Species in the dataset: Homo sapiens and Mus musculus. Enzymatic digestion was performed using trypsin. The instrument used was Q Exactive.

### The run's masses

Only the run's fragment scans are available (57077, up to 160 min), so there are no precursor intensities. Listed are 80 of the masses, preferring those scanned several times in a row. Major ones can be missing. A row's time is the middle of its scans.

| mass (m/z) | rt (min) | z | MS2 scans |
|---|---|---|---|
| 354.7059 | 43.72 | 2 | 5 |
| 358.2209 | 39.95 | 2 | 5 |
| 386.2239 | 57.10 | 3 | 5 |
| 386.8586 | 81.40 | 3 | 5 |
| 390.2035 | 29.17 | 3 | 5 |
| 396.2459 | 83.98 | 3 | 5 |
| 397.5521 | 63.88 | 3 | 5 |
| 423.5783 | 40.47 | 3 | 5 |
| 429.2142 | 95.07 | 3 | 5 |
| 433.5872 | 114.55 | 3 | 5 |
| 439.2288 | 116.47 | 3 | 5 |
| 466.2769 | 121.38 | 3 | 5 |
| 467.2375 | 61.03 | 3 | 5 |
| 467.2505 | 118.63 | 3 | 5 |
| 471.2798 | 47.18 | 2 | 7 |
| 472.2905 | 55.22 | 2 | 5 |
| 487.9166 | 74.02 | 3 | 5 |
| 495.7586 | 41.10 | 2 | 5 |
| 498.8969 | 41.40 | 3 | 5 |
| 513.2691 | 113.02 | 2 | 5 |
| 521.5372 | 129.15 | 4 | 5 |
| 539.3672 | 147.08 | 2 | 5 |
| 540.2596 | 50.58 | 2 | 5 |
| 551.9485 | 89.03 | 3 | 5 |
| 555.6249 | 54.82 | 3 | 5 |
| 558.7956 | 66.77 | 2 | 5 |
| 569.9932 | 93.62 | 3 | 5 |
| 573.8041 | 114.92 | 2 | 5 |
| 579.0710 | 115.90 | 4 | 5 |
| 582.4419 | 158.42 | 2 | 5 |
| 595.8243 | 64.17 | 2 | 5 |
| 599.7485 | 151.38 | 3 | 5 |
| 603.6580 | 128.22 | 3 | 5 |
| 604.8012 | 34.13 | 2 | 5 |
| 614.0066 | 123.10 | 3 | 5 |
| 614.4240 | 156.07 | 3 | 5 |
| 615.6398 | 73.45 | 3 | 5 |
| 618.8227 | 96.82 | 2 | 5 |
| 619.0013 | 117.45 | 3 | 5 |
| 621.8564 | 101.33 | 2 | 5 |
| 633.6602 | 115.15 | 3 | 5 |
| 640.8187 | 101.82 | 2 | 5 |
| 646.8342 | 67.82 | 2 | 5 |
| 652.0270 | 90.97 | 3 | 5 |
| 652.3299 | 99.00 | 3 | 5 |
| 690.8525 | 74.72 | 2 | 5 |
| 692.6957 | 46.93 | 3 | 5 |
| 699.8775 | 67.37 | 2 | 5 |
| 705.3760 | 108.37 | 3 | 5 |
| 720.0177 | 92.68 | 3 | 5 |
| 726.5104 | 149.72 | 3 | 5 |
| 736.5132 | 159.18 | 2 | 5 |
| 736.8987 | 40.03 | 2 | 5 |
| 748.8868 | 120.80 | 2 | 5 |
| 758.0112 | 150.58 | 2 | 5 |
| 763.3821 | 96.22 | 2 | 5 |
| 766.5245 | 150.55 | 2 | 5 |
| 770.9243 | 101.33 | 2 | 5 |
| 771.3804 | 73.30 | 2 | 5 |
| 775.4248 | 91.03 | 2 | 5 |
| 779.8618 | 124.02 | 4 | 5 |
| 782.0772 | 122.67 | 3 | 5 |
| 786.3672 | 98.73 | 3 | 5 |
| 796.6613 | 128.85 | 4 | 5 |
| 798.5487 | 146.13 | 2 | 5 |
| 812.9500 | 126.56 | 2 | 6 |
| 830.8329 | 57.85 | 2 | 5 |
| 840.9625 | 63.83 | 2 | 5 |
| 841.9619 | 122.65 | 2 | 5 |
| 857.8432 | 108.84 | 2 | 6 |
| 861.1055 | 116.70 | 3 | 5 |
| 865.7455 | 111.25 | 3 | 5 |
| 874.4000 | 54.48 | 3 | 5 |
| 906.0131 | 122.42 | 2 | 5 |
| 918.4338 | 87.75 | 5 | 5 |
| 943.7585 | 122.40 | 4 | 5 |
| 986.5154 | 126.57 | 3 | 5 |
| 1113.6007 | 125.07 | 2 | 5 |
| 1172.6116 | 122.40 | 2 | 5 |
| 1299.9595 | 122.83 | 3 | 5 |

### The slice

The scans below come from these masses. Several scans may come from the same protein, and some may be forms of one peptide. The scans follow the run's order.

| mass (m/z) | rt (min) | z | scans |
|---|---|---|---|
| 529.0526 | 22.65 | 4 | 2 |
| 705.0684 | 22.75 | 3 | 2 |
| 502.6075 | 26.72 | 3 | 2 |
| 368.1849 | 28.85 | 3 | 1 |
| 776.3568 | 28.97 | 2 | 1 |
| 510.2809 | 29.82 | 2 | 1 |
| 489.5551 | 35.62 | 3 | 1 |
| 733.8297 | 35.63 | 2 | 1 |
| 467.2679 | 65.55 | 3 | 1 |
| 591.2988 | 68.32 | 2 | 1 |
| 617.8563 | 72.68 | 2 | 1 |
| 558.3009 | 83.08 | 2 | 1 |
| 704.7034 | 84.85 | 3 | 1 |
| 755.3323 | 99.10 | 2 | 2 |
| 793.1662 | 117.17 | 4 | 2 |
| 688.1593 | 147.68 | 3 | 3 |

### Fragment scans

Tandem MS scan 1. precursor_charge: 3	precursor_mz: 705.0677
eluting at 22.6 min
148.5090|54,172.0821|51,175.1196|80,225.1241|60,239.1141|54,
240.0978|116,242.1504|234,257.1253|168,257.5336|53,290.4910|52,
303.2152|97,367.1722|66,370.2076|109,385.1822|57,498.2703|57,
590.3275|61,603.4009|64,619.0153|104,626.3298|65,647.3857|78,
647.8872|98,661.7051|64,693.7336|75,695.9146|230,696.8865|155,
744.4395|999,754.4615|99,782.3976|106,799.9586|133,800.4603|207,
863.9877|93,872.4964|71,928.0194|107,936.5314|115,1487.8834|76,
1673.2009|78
Labelled peaks: 175.1196 (y1+) | 303.2152 (y2+) | 754.4615 (y6+) | 647.3857 (y11++) | 695.9146 (y12++) | 1487.8834 (y13+) | 744.4395 (y13++) | 872.4964 (y15++) | 936.5314 (y16++) | 242.1504 (b2+) | 370.2076 (b3+) | 498.2703 (b4+) | 626.3298 (b5+) | 799.9586 (y14-NH3++) | 863.9877 (y15-NH3++) | 928.0194 (y16-NH3++) | 225.1241 (b2-NH3+) | 257.1253 (internal QQ) | 385.1822 (internal QQQ) | 647.8872 (y11++ isotope) | 800.4603 (y14-NH3++ isotope)
Rank 1: IQQQQPPPGEKKPKPEKR, probability 99%
Source protein: Valine--tRNA ligase (VARS1, P26640)

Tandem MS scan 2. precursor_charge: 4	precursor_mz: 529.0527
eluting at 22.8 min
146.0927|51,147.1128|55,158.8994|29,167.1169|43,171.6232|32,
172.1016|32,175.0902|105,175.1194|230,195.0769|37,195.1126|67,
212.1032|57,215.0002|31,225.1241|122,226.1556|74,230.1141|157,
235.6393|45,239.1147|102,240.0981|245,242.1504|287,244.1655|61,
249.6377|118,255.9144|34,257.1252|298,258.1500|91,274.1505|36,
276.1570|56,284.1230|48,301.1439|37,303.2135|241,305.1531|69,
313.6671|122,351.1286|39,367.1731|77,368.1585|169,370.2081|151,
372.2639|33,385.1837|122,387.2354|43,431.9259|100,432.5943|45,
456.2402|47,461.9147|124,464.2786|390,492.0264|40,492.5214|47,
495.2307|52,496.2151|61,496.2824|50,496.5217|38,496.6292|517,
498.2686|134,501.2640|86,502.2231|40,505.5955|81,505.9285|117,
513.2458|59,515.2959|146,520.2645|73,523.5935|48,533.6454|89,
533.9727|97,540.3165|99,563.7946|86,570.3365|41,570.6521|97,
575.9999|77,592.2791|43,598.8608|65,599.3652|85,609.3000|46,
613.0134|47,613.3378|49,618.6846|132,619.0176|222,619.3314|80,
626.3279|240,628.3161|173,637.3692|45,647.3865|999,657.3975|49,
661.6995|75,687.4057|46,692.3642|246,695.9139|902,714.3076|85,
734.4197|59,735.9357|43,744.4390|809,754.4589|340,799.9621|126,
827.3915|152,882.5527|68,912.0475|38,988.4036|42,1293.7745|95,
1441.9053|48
The same neutral mass as scan 1, at another charge and at about the same time. The peaks in common include scan 1's b4+, b5+, y1+, y2+, y6+, y11++, y12++ and y13++.
Labelled peaks: 175.1194 (y1+) | 303.2135 (y2+) | 754.4589 (y6+) | 882.5527 (y7+) | 598.8608 (y10++) | 1293.7745 (y11+) | 647.3865 (y11++) | 431.9259 (y11+++) | 695.9139 (y12++) | 464.2786 (y12+++) | 744.4390 (y13++) | 496.6292 (y13+++) | 242.1504 (b2+) | 370.2081 (b3+) | 498.2686 (b4+) | 626.3279 (b5+) | 687.4057 (y12-NH3++) | 799.9621 (y14-NH3++) | 225.1241 (b2-NH3+) | 609.3000 (b5-NH3+) | 167.1169 (internal PP-CO) | 195.1126 (internal PP) | 226.1556 (internal KP) | 257.1252 (internal QQ) | 284.1230 (internal PGE) | 385.1837 (internal QQQ) | 513.2458 (internal QQQQ) | 540.3165 (internal PGEKK) | 637.3692 (internal PPGEKK) | 599.3652 (y10++ isotope)
Rank 1: IQQQQPPPGEKKPKPEKR, probability 99%
Source protein: Valine--tRNA ligase (VARS1, P26640)

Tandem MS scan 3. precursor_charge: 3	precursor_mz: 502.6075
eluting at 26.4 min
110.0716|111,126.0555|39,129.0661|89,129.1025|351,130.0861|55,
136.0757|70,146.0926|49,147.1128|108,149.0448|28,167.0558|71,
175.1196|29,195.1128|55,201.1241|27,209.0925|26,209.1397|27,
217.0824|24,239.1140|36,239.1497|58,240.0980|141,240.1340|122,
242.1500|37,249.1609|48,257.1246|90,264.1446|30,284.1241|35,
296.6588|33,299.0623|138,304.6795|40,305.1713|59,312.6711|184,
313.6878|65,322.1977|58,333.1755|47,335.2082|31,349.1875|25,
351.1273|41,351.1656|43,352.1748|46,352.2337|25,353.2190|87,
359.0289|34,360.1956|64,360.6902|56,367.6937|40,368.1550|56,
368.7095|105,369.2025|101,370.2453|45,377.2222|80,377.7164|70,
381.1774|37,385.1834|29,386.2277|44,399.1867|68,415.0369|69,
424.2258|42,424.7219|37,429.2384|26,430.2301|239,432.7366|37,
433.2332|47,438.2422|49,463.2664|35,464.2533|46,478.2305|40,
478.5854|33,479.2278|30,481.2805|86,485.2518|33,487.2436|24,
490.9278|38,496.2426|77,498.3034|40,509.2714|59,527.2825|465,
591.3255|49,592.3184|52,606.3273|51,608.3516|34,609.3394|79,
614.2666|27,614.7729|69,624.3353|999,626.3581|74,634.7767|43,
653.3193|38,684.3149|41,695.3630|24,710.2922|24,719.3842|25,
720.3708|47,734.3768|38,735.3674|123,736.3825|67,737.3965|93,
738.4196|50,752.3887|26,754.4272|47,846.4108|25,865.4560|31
Labelled peaks: 147.1128 (y1+) | 333.1755 (y3+) | 430.2301 (y4+) | 527.2825 (y5+) | 264.1446 (y5++) | 624.3353 (y6+) | 312.6711 (y6++) | 752.3887 (y7+) | 370.2453 (b3+) | 498.3034 (b4+) | 626.3581 (b5+) | 313.6878 (b5++) | 754.4272 (b6+) | 377.7164 (b6++) | 129.1025 (y1-H2O+) | 130.0861 (y1-NH3+) | 509.2714 (y5-H2O+) | 606.3273 (y6-H2O+) | 734.3768 (y7-H2O+) | 735.3674 (y7-NH3+) | 367.6937 (y7-H2O++) | 496.2426 (y9-NH3++) | 239.1497 (b2-H2O+) | 240.1340 (b2-NH3+) | 352.2337 (b3-H2O+) | 353.2190 (b3-NH3+) | 481.2805 (b4-NH3+) | 608.3516 (b5-H2O+) | 609.3394 (b5-NH3+) | 304.6795 (b5-H2O++) | 305.1713 (b5-NH3++) | 737.3965 (b6-NH3+) | 368.7095 (b6-H2O++) | 369.2025 (b6-NH3++) | 865.4560 (b7-NH3+) | 432.7366 (b7-H2O++) | 433.2332 (b7-NH3++) | 195.1128 (internal PP) | 242.1500 (internal IQ) | 257.1246 (internal QQ) | 284.1241 (internal PGE) | 349.1875 (internal PPPG) | 381.1774 (internal PPGE) | 385.1834 (internal QQQ) | 478.2305 (internal PPPGE)
Rank 1: QKIQQQQPPPGEK, probability 99%
Source protein: Valine--tRNA ligase (VARS1, P26640)

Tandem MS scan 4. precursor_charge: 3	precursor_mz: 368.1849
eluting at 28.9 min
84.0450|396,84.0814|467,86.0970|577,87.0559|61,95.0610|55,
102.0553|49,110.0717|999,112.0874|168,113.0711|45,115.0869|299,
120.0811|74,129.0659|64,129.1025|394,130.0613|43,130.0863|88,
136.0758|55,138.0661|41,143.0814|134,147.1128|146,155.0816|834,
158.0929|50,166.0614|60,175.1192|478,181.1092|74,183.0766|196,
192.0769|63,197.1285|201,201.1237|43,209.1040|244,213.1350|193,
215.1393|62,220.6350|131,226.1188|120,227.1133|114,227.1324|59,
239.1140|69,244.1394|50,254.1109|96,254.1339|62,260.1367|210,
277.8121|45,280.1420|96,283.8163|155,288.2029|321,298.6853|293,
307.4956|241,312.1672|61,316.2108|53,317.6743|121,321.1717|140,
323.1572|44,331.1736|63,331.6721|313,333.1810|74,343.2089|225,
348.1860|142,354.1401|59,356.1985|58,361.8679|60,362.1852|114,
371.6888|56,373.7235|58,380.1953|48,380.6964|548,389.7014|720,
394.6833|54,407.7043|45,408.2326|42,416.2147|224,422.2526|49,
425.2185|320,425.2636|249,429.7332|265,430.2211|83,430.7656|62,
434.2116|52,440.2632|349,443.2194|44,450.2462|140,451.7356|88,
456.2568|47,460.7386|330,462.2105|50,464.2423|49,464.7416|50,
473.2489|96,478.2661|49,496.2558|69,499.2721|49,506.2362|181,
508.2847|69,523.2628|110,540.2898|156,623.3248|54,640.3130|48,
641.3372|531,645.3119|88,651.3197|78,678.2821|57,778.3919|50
Labelled peaks: 175.1192 (y1+) | 288.2029 (y2+) | 425.2636 (y3+) | 213.1350 (y3++) | 540.2898 (y4+) | 641.3372 (y5+) | 321.1717 (y5++) | 778.3919 (y6+) | 389.7014 (y6++) | 425.2185 (y7++) | 283.8163 (y7+++) | 460.7386 (y8++) | 307.4956 (y8+++) | 496.2558 (y9++) | 331.1736 (y9+++) | 183.0766 (b2+) | 254.1109 (b3+) | 462.2105 (b5+) | 678.2821 (b7+) | 158.0929 (y1-NH3+) | 408.2326 (y3-NH3+) | 523.2628 (y4-NH3+) | 623.3248 (y5-H2O+) | 312.1672 (y5-H2O++) | 380.6964 (y6-H2O++) | 416.2147 (y7-H2O++) | 451.7356 (y8-H2O++) | 84.0450 (a1+) | 155.0816 (a2+) | 226.1188 (a3+) | 434.2116 (a5+) | 362.1852 (p-H2O+++) | 115.0869 (internal AA-CO) | 143.0814 (internal AA) | 181.1092 (internal AH-CO) | 209.1040 (internal AH) | 239.1140 (internal HT) | 280.1420 (internal AAH) | 354.1401 (internal HTD) | 86.0970 (Imm-L/I) | 110.0717 (Imm-H) | 112.0874 (Imm-R-NH3)
Rank 1: (pyro)-QAAAHTDHLR, probability 99%
Source protein: MICOS complex subunit MIC60 (IMMT, Q16891)

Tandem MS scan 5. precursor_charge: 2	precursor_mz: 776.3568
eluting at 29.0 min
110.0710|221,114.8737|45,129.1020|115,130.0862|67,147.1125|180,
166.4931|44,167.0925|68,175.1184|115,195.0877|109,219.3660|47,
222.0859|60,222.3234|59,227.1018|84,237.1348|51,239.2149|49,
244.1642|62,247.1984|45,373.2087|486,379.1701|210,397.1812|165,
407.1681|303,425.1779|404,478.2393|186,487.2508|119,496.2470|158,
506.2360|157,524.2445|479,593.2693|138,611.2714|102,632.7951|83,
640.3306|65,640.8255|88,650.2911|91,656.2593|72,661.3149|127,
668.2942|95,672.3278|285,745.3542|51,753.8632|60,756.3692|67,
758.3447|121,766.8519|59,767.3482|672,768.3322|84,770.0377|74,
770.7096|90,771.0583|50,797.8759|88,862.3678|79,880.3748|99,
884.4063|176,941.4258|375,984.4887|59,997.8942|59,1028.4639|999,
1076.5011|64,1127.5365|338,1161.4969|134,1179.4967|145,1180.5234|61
Labelled peaks: 147.1125 (y1+) | 373.2087 (y3+) | 487.2508 (y4+) | 672.3278 (y6+) | 884.4063 (y8+) | 941.4258 (y9+) | 1028.4639 (y10+) | 1127.5365 (y11+) | 632.7951 (y12++) | 661.3149 (y13++) | 425.1779 (b4+) | 524.2445 (b5+) | 611.2714 (b6+) | 668.2942 (b7+) | 880.3748 (b9+) | 1179.4967 (b12+) | 129.1020 (y1-H2O+) | 130.0862 (y1-NH3+) | 407.1681 (b4-H2O+) | 506.2360 (b5-H2O+) | 593.2693 (b6-H2O+) | 650.2911 (b7-H2O+) | 862.3678 (b9-H2O+) | 1161.4969 (b12-H2O+) | 397.1812 (a4+) | 496.2470 (a5+) | 767.3482 (p-H2O++) | 167.0925 (internal GH-CO) | 195.0877 (internal GH) | 227.1018 (internal PE) | 237.1348 (internal HV) | 110.0710 (Imm-H)
Rank 1: ETGHVSGPDGQNPEK, probability 99%
Source protein: Fanconi anemia group I protein (FANCI, Q9NVI1)

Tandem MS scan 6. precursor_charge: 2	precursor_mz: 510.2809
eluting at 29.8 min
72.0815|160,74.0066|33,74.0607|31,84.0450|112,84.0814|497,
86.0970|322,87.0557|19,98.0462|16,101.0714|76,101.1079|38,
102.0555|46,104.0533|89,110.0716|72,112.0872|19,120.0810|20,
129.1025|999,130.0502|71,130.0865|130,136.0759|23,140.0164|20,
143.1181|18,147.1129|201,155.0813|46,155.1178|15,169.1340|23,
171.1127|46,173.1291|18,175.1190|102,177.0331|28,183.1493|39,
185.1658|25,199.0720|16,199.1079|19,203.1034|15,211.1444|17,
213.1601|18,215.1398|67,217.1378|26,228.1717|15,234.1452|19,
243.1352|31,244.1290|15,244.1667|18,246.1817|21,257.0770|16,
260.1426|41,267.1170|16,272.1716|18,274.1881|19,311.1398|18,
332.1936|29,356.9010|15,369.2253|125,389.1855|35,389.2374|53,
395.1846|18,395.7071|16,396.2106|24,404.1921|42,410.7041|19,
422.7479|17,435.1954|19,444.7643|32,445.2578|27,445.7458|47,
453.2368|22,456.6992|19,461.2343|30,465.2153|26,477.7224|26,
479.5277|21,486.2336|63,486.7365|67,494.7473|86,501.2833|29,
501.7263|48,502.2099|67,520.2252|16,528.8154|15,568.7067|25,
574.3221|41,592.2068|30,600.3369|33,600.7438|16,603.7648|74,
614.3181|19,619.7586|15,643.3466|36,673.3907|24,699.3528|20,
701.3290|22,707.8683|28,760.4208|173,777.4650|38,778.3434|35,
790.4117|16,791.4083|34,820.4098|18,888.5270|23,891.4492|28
Labelled peaks: 147.1129 (y1+) | 332.1936 (y3+) | 461.2343 (y4+) | 574.3221 (y5+) | 673.3907 (y6+) | 760.4208 (y7+) | 888.5270 (y8+) | 444.7643 (y8++) | 260.1426 (b2+) | 129.1025 (y1-H2O+) | 130.0865 (y1-NH3+) | 501.2833 (p-H2O++) | 72.0815 (Imm-V) | 84.0450 (Imm-E-H2O) | 84.0814 (Imm-K-NH3) | 86.0970 (Imm-L/I) | 87.0557 (Imm-N) | 101.1079 (Imm-K) | 102.0555 (Imm-E) | 104.0533 (Imm-M)
Rank 1: MKSVIENAK, probability 99%
Source protein: MICOS complex subunit MIC60 (IMMT, Q16891)

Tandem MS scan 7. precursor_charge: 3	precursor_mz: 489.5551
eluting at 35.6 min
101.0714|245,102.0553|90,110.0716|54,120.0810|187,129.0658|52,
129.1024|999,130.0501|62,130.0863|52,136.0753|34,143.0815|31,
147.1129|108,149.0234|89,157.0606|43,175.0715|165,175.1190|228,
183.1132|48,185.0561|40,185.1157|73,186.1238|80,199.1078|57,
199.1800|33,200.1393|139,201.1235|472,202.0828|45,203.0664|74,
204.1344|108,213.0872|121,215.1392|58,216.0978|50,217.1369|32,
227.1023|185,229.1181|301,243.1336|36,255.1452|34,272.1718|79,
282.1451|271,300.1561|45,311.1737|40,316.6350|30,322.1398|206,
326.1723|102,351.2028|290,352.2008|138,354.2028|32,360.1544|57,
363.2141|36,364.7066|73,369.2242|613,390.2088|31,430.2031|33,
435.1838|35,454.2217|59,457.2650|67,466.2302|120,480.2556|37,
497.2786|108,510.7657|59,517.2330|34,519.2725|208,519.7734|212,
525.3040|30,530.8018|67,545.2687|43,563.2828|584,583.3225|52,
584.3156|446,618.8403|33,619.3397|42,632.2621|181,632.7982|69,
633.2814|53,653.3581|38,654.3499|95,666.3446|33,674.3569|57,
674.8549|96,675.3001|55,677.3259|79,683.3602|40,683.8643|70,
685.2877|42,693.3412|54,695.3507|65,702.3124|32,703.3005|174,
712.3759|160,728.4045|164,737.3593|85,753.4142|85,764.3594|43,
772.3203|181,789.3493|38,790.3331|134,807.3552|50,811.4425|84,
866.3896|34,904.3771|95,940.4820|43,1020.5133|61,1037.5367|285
Labelled peaks: 147.1129 (y1+) | 204.1344 (y2+) | 351.2028 (y3+) | 466.2302 (y4+) | 563.2828 (y5+) | 282.1451 (y5++) | 677.3259 (y6+) | 764.3594 (y7+) | 632.7982 (y12++) | 203.0664 (b2+) | 632.2621 (b6+) | 316.6350 (b6++) | 703.3005 (b7+) | 790.3331 (b8+) | 904.3771 (b9+) | 129.1024 (y1-H2O+) | 130.0863 (y1-NH3+) | 186.1238 (y2-H2O+) | 545.2687 (y5-H2O+) | 185.0561 (b2-H2O+) | 685.2877 (b7-H2O+) | 772.3203 (b8-H2O+) | 175.0715 (a2+) | 360.1544 (internal PDF) | 430.2031 (internal SRGE) | 102.0553 (Imm-E) | 120.0810 (Imm-F)
Rank 1: DSSRGEASNPDFGK, probability 99%
Source protein: Solute carrier organic anion transporter family member 4A1 (SLCO4A1, Q96BD0)
Further peaks fit a co-eluting peptide: VEAKPEVQSQPPR, charge 3, m/z 488.93; its peaks: 175.1190 (y1+) | 229.1181 (b2+) | 272.1718 (y2+) | 300.1561 (b3+) | 369.2242 (y3+) | 525.3040 (b5+) | 584.3156 (y5+) | 654.3499 (b6+) | 712.3759 (y6+) | 753.4142 (b7+) | 811.4425 (y7+) | 940.4820 (y8+) | 1037.5367 (y9+)

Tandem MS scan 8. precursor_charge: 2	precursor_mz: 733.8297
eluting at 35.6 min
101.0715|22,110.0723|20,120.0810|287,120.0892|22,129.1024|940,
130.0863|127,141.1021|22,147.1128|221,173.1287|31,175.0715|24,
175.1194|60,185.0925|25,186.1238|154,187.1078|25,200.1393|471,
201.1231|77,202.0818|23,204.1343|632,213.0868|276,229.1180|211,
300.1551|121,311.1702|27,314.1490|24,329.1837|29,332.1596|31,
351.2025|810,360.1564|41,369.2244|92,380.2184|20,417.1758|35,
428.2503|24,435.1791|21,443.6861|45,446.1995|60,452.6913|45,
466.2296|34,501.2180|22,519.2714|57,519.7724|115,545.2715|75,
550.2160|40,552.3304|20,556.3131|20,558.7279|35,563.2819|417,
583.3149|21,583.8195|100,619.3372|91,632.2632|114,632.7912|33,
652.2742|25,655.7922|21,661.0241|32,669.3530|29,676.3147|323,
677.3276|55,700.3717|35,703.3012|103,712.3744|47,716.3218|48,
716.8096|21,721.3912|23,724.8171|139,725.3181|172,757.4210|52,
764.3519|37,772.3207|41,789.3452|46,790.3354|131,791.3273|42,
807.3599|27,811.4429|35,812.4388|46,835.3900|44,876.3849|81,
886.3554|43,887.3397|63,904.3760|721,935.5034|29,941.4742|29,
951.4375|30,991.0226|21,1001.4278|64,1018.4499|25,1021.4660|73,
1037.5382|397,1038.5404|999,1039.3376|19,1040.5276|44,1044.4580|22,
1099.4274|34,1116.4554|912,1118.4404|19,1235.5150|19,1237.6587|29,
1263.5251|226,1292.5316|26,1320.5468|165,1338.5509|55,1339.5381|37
Same neutral mass as scan 7, in a different charge state and at about the same time. Shared peaks include scan 7's b9+, y1+, y2+, y3+, y4+, y5+, y6+ and y7+.
Labelled peaks: 147.1128 (y1+) | 204.1343 (y2+) | 351.2025 (y3+) | 466.2296 (y4+) | 563.2819 (y5+) | 677.3276 (y6+) | 764.3519 (y7+) | 835.3900 (y8+) | 1021.4660 (y10+) | 676.3147 (y13++) | 446.1995 (b4+) | 632.2632 (b6+) | 703.3012 (b7+) | 790.3354 (b8+) | 904.3760 (b9+) | 452.6913 (b9++) | 1001.4278 (b10+) | 501.2180 (b10++) | 1116.4554 (b11+) | 558.7279 (b11++) | 1263.5251 (b12+) | 1320.5468 (b13+) | 129.1024 (y1-H2O+) | 130.0863 (y1-NH3+) | 186.1238 (y2-H2O+) | 187.1078 (y2-NH3+) | 545.2715 (y5-H2O+) | 772.3207 (b8-H2O+) | 443.6861 (b9-H2O++) | 1099.4274 (b11-NH3+) | 550.2160 (b11-NH3++) | 175.0715 (a2+) | 876.3849 (a9+) | 724.8171 (p-H2O++) | 725.3181 (p-NH3++) | 185.0925 (internal PD-CO) | 202.0818 (internal SN) | 213.0868 (internal PD) | 360.1564 (internal PDF) | 417.1758 (internal PDFG) | 120.0810 (Imm-F)
Rank 1: DSSRGEASNPDFGK, probability 99%
Source protein: Solute carrier organic anion transporter family member 4A1 (SLCO4A1, Q96BD0)
Further peaks fit a co-eluting peptide: VEAKPEVQSQPPR, charge 2, m/z 732.89; its peaks: 175.1194 (y1+) | 229.1180 (b2+) | 300.1551 (b3+) | 369.2244 (y3+) | 428.2503 (b4+) | 712.3744 (y6+) | 811.4429 (y7+) | 1037.5382 (y9+)

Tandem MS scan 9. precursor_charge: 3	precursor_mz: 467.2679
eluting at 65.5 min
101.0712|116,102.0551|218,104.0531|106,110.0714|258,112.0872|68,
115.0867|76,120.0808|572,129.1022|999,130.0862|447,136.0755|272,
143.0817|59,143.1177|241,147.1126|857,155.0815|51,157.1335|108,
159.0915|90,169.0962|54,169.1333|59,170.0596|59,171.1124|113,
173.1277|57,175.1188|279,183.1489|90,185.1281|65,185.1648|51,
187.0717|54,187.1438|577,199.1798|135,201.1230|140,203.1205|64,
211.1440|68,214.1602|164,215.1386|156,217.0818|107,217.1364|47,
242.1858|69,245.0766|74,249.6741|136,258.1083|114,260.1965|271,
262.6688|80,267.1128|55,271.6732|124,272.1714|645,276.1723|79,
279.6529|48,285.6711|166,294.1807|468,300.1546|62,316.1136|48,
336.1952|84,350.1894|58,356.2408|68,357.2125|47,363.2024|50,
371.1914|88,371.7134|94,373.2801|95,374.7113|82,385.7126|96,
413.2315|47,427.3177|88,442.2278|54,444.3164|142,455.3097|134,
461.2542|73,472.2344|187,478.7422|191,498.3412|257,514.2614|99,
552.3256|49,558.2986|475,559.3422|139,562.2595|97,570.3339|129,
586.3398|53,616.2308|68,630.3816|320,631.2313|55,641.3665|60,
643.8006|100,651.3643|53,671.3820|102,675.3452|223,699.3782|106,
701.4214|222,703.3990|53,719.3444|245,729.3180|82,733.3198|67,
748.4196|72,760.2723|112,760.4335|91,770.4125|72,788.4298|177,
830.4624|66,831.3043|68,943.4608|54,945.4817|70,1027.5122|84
Labelled peaks: 147.1126 (y1+) | 260.1965 (y2+) | 373.2801 (y3+) | 187.1438 (y3++) | 444.3164 (y4+) | 559.3422 (y5+) | 630.3816 (y6+) | 701.4214 (y7+) | 830.4624 (y8+) | 945.4817 (y9+) | 558.2986 (y11++) | 356.2408 (b3+) | 455.3097 (b4+) | 570.3339 (b5+) | 285.6711 (b5++) | 699.3782 (b6+) | 350.1894 (b6++) | 770.4125 (b7+) | 385.7126 (b7++) | 478.7422 (b9++) | 1027.5122 (b10+) | 514.2614 (b10++) | 129.1022 (y1-H2O+) | 130.0862 (y1-NH3+) | 242.1858 (y2-H2O+) | 552.3256 (b5-H2O+) | 671.3820 (a6+) | 258.1083 (internal AAD) | 300.1546 (internal DAL) | 316.1136 (internal DEA) | 371.1914 (internal ADAL) | 102.0551 (Imm-E) | 112.0872 (Imm-R-NH3)
Rank 1: RKAVDEAADALLK, probability 99%
Source protein: MICOS complex subunit MIC60 (IMMT, Q16891)

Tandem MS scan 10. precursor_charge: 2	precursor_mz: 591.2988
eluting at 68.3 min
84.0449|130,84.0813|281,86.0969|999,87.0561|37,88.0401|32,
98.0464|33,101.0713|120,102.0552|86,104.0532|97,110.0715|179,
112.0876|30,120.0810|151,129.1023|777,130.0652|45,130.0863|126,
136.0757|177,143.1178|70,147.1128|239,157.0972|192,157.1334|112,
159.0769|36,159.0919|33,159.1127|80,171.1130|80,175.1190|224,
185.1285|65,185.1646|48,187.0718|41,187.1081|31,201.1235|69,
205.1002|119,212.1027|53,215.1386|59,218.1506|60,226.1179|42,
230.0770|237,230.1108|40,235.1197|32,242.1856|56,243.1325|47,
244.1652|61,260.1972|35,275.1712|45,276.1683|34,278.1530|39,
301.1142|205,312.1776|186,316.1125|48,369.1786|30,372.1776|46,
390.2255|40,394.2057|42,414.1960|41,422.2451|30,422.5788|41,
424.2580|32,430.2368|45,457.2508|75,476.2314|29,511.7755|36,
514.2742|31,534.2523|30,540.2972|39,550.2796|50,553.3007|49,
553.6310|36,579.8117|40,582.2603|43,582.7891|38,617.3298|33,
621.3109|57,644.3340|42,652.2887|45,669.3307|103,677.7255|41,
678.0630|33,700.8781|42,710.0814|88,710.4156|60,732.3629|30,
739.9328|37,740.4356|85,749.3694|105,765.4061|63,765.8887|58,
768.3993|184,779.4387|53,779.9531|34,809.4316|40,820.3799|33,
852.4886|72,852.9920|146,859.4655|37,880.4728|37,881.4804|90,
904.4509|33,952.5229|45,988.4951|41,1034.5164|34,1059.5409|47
Labelled peaks: 175.1190 (y1+) | 312.1776 (y2+) | 669.3307 (y5+) | 768.3993 (y6+) | 881.4804 (y7+) | 952.5229 (y8+) | 230.0770 (b2+) | 301.1142 (b3+) | 414.1960 (b4+) | 88.0401 (a1+) | 582.7891 (p-NH3++) | 84.0449 (Imm-E-H2O) | 86.0969 (Imm-L/I) | 87.0561 (Imm-N) | 102.0552 (Imm-E) | 110.0715 (Imm-H) | 112.0876 (Imm-R-NH3)
Rank 1: DNALVELDHR, probability 99%
Source protein: Phospholipase DDHD1 (DDHD1, Q8NEL9)

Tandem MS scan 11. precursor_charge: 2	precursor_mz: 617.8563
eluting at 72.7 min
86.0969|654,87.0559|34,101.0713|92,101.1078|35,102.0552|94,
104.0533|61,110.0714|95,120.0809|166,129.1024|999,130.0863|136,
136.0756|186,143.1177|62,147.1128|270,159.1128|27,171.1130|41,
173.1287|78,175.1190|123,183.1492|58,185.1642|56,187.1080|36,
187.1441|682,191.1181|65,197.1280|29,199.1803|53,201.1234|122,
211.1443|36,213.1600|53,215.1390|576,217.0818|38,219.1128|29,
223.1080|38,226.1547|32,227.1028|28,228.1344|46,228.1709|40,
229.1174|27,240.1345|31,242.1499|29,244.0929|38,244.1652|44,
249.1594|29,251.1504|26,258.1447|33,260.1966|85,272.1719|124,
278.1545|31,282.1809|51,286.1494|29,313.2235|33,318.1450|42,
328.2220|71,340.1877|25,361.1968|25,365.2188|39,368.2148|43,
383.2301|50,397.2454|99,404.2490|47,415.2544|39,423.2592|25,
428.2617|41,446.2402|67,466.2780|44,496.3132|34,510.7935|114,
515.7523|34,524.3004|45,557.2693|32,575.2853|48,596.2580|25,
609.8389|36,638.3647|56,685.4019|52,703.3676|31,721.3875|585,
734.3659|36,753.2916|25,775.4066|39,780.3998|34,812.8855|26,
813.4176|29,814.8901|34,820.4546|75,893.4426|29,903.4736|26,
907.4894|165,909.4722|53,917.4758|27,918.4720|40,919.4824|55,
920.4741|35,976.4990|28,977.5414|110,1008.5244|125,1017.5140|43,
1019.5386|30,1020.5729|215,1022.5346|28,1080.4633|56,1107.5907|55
Labelled peaks: 147.1128 (y1+) | 404.2490 (y3+) | 721.3875 (y6+) | 361.1968 (y6++) | 820.4546 (y7+) | 907.4894 (y8+) | 1020.5729 (y9+) | 510.7935 (y9++) | 215.1390 (b2+) | 328.2220 (b3+) | 415.2544 (b4+) | 129.1024 (y1-H2O+) | 130.0863 (y1-NH3+) | 258.1447 (y2-H2O+) | 197.1280 (b2-H2O+) | 397.2454 (b4-H2O+) | 496.3132 (b5-H2O+) | 187.1441 (a2+) | 159.1128 (internal SV-CO) | 173.1287 (internal LS-CO) | 187.1080 (internal SV) | 201.1234 (internal LS) | 318.1450 (internal PGY) | 446.2402 (internal PGYK) | 575.2853 (internal PGYKE) | 86.0969 (Imm-L/I) | 101.1078 (Imm-K) | 102.0552 (Imm-E) | 136.0756 (Imm-Y)
Rank 1: TLLSVPGYKEK, probability 99%
Source protein: Valine--tRNA ligase (VARS1, P26640)
Further peaks fit a co-eluting peptide: KVVEDIEYLK, charge 2, m/z 618.35; its peaks: 228.1709 (b2+) | 260.1966 (y2+) | 423.2592 (y3+) | 976.4990 (b8+) | 1008.5244 (y8+) | 1107.5907 (y9+)

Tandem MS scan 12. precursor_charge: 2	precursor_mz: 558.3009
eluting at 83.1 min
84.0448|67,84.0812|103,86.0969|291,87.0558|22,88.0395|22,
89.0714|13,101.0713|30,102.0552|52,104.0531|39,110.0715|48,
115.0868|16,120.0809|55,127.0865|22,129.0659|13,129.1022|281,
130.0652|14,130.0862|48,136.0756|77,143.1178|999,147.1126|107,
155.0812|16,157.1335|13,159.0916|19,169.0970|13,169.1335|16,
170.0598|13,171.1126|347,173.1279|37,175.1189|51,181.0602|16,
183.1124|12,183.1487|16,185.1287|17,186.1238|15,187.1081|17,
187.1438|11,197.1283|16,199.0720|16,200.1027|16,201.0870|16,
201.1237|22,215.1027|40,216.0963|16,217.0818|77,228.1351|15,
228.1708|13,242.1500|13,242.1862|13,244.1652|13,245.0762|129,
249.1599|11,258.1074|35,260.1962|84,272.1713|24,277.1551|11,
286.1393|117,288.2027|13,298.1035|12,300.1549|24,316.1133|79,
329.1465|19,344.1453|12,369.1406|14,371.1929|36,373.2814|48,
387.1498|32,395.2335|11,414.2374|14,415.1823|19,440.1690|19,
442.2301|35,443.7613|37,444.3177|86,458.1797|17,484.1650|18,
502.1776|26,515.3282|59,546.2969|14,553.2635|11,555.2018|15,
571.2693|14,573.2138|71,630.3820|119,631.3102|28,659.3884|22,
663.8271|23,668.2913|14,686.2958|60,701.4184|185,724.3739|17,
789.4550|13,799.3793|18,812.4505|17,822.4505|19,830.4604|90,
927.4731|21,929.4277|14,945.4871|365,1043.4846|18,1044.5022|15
Against scan 9, this peptide measures about 284.19 Da lighter. Recurring here: that scan's y1+, y2+, y3+, y4+, y6+, y7+, y8+ and y9+. Moved by the same mass: scan 9's b4+ to 171.1126 (b2+ here), b5+ to 286.1393 (b3+ here), b6+ to 415.1823 (b4+ here).
Labelled peaks: 147.1126 (y1+) | 260.1962 (y2+) | 373.2814 (y3+) | 444.3177 (y4+) | 630.3820 (y6+) | 701.4184 (y7+) | 830.4604 (y8+) | 945.4871 (y9+) | 171.1126 (b2+) | 286.1393 (b3+) | 415.1823 (b4+) | 129.1022 (y1-H2O+) | 130.0862 (y1-NH3+) | 242.1862 (y2-H2O+) | 812.4505 (y8-H2O+) | 927.4731 (y9-H2O+) | 143.1178 (a2+) | 157.1335 (internal AL-CO) | 185.1287 (internal AL) | 187.1081 (internal VD-CO) | 201.0870 (internal EA) | 215.1027 (internal VD) | 217.0818 (internal DE-CO) | 245.0762 (internal DE) | 258.1074 (internal AAD) | 298.1035 (internal DEA-H2O) | 300.1549 (internal DAL) | 316.1133 (internal DEA) | 329.1465 (internal AADA) | 344.1453 (internal VDE) | 371.1929 (internal ADAL) | 387.1498 (internal DEAA) | 84.0448 (Imm-E-H2O) | 84.0812 (Imm-K-NH3) | 86.0969 (Imm-L/I) | 88.0395 (Imm-D) | 102.0552 (Imm-E)
Rank 1: AVDEAADALLK, probability 99%
Source protein: MICOS complex subunit MIC60 (IMMT, Q16891)

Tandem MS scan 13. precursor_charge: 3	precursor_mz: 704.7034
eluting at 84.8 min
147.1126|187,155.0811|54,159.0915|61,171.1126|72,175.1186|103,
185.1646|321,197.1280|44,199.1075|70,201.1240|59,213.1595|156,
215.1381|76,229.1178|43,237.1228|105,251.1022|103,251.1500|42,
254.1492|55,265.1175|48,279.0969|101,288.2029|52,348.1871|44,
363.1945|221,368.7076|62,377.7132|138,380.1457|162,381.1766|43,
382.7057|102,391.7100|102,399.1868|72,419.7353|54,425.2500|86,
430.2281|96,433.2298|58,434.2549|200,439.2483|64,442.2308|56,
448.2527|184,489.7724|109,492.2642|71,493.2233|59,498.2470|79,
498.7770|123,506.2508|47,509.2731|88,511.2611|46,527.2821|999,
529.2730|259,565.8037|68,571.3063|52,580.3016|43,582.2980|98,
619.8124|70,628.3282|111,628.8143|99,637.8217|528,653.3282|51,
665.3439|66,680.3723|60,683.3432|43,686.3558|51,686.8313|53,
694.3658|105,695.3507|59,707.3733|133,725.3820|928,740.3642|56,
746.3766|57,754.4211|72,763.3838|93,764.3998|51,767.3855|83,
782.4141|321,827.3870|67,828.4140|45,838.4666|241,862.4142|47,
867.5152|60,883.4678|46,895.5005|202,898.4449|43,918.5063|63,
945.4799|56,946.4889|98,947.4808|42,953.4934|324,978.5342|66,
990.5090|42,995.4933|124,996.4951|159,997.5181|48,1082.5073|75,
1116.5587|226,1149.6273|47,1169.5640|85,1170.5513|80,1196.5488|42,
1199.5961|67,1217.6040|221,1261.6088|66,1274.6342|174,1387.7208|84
Labelled peaks: 147.1126 (y1+) | 430.2281 (y4+) | 527.2821 (y5+) | 628.3282 (y6+) | 725.3820 (y7+) | 363.1945 (y7++) | 838.4666 (y8+) | 419.7353 (y8++) | 953.4934 (y9+) | 1116.5587 (y10+) | 1217.6040 (y11+) | 529.2730 (b4+) | 683.3432 (b6+) | 782.4141 (b7+) | 391.7100 (b7++) | 895.5005 (b8+) | 448.2527 (b8++) | 498.7770 (b9++) | 1274.6342 (b11+) | 637.8217 (b11++) | 1387.7208 (b12+) | 694.3658 (b12++) | 509.2731 (y5-H2O+) | 707.3733 (y7-H2O+) | 1199.5961 (y11-H2O+) | 511.2611 (b4-H2O+) | 764.3998 (b7-H2O+) | 382.7057 (b7-H2O++) | 439.2483 (b8-H2O++) | 978.5342 (b9-H2O+) | 489.7724 (b9-H2O++) | 571.3063 (b10-H2O++) | 628.8143 (b11-H2O++) | 754.4211 (a7+) | 155.0811 (internal PG) | 171.1126 (internal PT-CO) | 185.1646 (internal VI-CO) | 197.1280 (internal IT-H2O) | 199.1075 (internal PT) | 201.1240 (internal DL-CO) | 213.1595 (internal VI) | 215.1381 (internal IT) | 229.1178 (internal DL) | 237.1228 (internal TY-CO) | 251.1022 (internal YD-CO) | 254.1492 (internal PGV) | 265.1175 (internal TY) | 279.0969 (internal YD) | 380.1457 (internal TYD) | 381.1766 (internal PPGE)
Rank 1: EKRDPGVITYDLPTPPGEK, probability 99%
Source protein: Valine--tRNA ligase (VARS1, P26640)

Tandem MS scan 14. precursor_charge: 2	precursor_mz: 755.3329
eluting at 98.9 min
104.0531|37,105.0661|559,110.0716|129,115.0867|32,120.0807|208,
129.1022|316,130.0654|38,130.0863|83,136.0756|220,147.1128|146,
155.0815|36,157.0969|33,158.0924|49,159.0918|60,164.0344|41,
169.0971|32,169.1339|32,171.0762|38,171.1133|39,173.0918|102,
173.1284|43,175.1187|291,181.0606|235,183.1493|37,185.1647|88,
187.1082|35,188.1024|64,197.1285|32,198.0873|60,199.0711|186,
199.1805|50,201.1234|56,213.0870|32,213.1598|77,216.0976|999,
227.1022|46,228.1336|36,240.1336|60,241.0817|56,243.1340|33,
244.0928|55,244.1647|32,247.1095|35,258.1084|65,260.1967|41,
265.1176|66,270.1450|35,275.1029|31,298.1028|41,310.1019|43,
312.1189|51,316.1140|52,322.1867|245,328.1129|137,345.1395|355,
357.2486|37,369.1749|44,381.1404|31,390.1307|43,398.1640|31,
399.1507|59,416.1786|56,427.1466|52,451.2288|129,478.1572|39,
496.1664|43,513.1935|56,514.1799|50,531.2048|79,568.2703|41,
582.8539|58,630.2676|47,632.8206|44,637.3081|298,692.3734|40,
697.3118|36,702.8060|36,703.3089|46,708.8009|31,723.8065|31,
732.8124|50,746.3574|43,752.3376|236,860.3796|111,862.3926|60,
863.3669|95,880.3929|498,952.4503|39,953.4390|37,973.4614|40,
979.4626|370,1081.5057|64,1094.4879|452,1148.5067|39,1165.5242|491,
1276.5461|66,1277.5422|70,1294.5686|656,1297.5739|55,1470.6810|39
Labelled peaks: 175.1187 (y1+) | 322.1867 (y2+) | 451.2288 (y3+) | 637.3081 (y4+) | 752.3376 (y5+) | 880.3929 (y6+) | 979.4626 (y7+) | 1094.4879 (y8+) | 1165.5242 (y9+) | 1294.5686 (y10+) | 216.0976 (b2+) | 345.1395 (b3+) | 416.1786 (b4+) | 531.2048 (b5+) | 630.2676 (b6+) | 158.0924 (y1-NH3+) | 863.3669 (y6-NH3+) | 1148.5067 (y9-NH3+) | 1276.5461 (y10-H2O+) | 1277.5422 (y10-NH3+) | 702.8060 (y11-H2O++) | 703.3089 (y11-NH3++) | 198.0873 (b2-H2O+) | 199.0711 (b2-NH3+) | 328.1129 (b3-NH3+) | 398.1640 (b4-H2O+) | 399.1507 (b4-NH3+) | 513.1935 (b5-H2O+) | 514.1799 (b5-NH3+) | 188.1024 (a2+) | 228.1336 (internal VQ) | 244.0928 (internal QD) | 258.1084 (internal QE) | 298.1028 (internal EAD-H2O) | 316.1140 (internal EAD) | 120.0807 (Imm-F) | 159.0918 (Imm-W)
Rank 1: SQEADVQDWEFR, probability 99%
Source protein: 182 kDa tankyrase-1-binding protein (TNKS1BP1, Q9C0C2)

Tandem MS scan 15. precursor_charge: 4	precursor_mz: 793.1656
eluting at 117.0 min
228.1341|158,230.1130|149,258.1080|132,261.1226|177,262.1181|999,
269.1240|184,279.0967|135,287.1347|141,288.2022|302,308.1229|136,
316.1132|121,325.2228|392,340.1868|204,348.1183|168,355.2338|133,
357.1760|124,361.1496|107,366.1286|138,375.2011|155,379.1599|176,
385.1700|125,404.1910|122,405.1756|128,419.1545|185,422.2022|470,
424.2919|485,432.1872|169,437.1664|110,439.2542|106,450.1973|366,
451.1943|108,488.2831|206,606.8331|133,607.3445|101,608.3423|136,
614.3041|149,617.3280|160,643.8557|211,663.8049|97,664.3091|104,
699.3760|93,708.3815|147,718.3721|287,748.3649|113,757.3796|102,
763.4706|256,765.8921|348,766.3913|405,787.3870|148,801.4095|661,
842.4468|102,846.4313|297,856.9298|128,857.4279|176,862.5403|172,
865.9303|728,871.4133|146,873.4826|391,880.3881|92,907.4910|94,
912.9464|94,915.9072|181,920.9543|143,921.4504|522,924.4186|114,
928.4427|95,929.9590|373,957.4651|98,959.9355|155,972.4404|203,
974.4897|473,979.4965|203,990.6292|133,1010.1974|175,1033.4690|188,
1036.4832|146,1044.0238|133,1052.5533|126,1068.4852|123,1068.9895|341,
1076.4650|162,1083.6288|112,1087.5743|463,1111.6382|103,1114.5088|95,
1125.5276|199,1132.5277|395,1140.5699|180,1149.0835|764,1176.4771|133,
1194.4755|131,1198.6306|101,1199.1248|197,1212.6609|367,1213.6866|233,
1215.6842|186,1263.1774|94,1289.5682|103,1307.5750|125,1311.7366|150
Labelled peaks: 288.2022 (y2+) | 488.2831 (y4+) | 617.3280 (y5+) | 718.3721 (y6+) | 846.4313 (y7+) | 974.4897 (y8+) | 1087.5743 (y9+) | 608.3423 (y10++) | 643.8557 (y11++) | 708.3815 (y12++) | 765.8921 (y13++) | 801.4095 (y14++) | 865.9303 (y15++) | 929.9590 (y16++) | 979.4965 (y17++) | 1044.0238 (y18++) | 1149.0835 (y20++) | 766.3913 (y20+++) | 907.4910 (y24+++) | 230.1130 (b3+) | 287.1347 (b4+) | 450.1973 (b5+) | 873.4826 (b9+) | 1083.6288 (b11+) | 1212.6609 (b12+) | 606.8331 (b12++) | 1311.7366 (b13+) | 957.4651 (y8-NH3+) | 699.3760 (y12-H2O++) | 856.9298 (y15-H2O++) | 920.9543 (y16-H2O++) | 921.4504 (y16-NH3++) | 1140.5699 (y20-NH3++) | 269.1240 (b4-H2O+) | 432.1872 (b5-H2O+) | 422.2022 (a5+) | 228.1341 (internal VQ) | 258.1080 (internal QE) | 261.1226 (internal YP) | 308.1229 (internal SGY) | 316.1132 (internal EAD) | 325.2228 (internal PVK) | 340.1868 (internal PLE) | 357.1760 (internal EVQ) | 379.1599 (internal ASGY) | 405.1756 (internal SGYP) | 424.2919 (internal PVKV) | 439.2542 (internal VPLE) | 857.4279 (y15-H2O++ isotope)
Rank 1: AASGYPVKVPLEVQEADEAKLQQTEAELR, probability 99%
Source protein: Valine--tRNA ligase (VARS1, P26640)

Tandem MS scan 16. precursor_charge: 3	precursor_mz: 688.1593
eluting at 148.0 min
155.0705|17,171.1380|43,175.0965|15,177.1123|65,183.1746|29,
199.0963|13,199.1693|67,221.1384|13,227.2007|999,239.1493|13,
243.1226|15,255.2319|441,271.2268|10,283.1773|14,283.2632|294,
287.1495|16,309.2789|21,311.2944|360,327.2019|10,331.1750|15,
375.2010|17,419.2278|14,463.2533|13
Labelled peaks: none made
Rank 1: unidentified

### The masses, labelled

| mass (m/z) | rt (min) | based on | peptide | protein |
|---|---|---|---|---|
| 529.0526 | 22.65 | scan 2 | IQQQQPPPGEKKPKPEKR | VARS1 |
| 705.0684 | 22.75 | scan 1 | IQQQQPPPGEKKPKPEKR | VARS1 |
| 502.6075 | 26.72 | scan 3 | QKIQQQQPPPGEK | VARS1 |
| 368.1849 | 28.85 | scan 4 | (pyro)-QAAAHTDHLR | IMMT |
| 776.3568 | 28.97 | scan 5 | ETGHVSGPDGQNPEK | FANCI |
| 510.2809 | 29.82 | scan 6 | MKSVIENAK | IMMT |
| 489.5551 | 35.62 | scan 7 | DSSRGEASNPDFGK | SLCO4A1 |
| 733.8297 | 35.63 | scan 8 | DSSRGEASNPDFGK | SLCO4A1 |
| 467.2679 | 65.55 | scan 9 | RKAVDEAADALLK | IMMT |
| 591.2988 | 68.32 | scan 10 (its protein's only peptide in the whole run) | DNALVELDHR | DDHD1 (rests on one peptide) |
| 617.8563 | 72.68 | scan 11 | TLLSVPGYKEK | VARS1 |
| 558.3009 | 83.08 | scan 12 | AVDEAADALLK | IMMT |
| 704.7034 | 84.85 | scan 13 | EKRDPGVITYDLPTPPGEK | VARS1 |
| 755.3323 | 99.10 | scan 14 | SQEADVQDWEFR | TNKS1BP1 |
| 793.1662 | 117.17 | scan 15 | AASGYPVKVPLEVQEADEAKLQQTEAELR | VARS1 |
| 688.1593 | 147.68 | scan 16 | unassigned | - |

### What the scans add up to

- Scans 1, 2, 3, 11, 13 and 15: 5 peptides of Valine--tRNA ligase (VARS1, P26640). These scans cover residues 251-289, 499-509 and 1223-1251 of its 1264 residues.
- Scans 4, 6, 9 and 12: 4 peptides of MICOS complex subunit MIC60 (IMMT, Q16891). These scans cover residues 285-297, 305-313 and 486-495 of its 758 residues.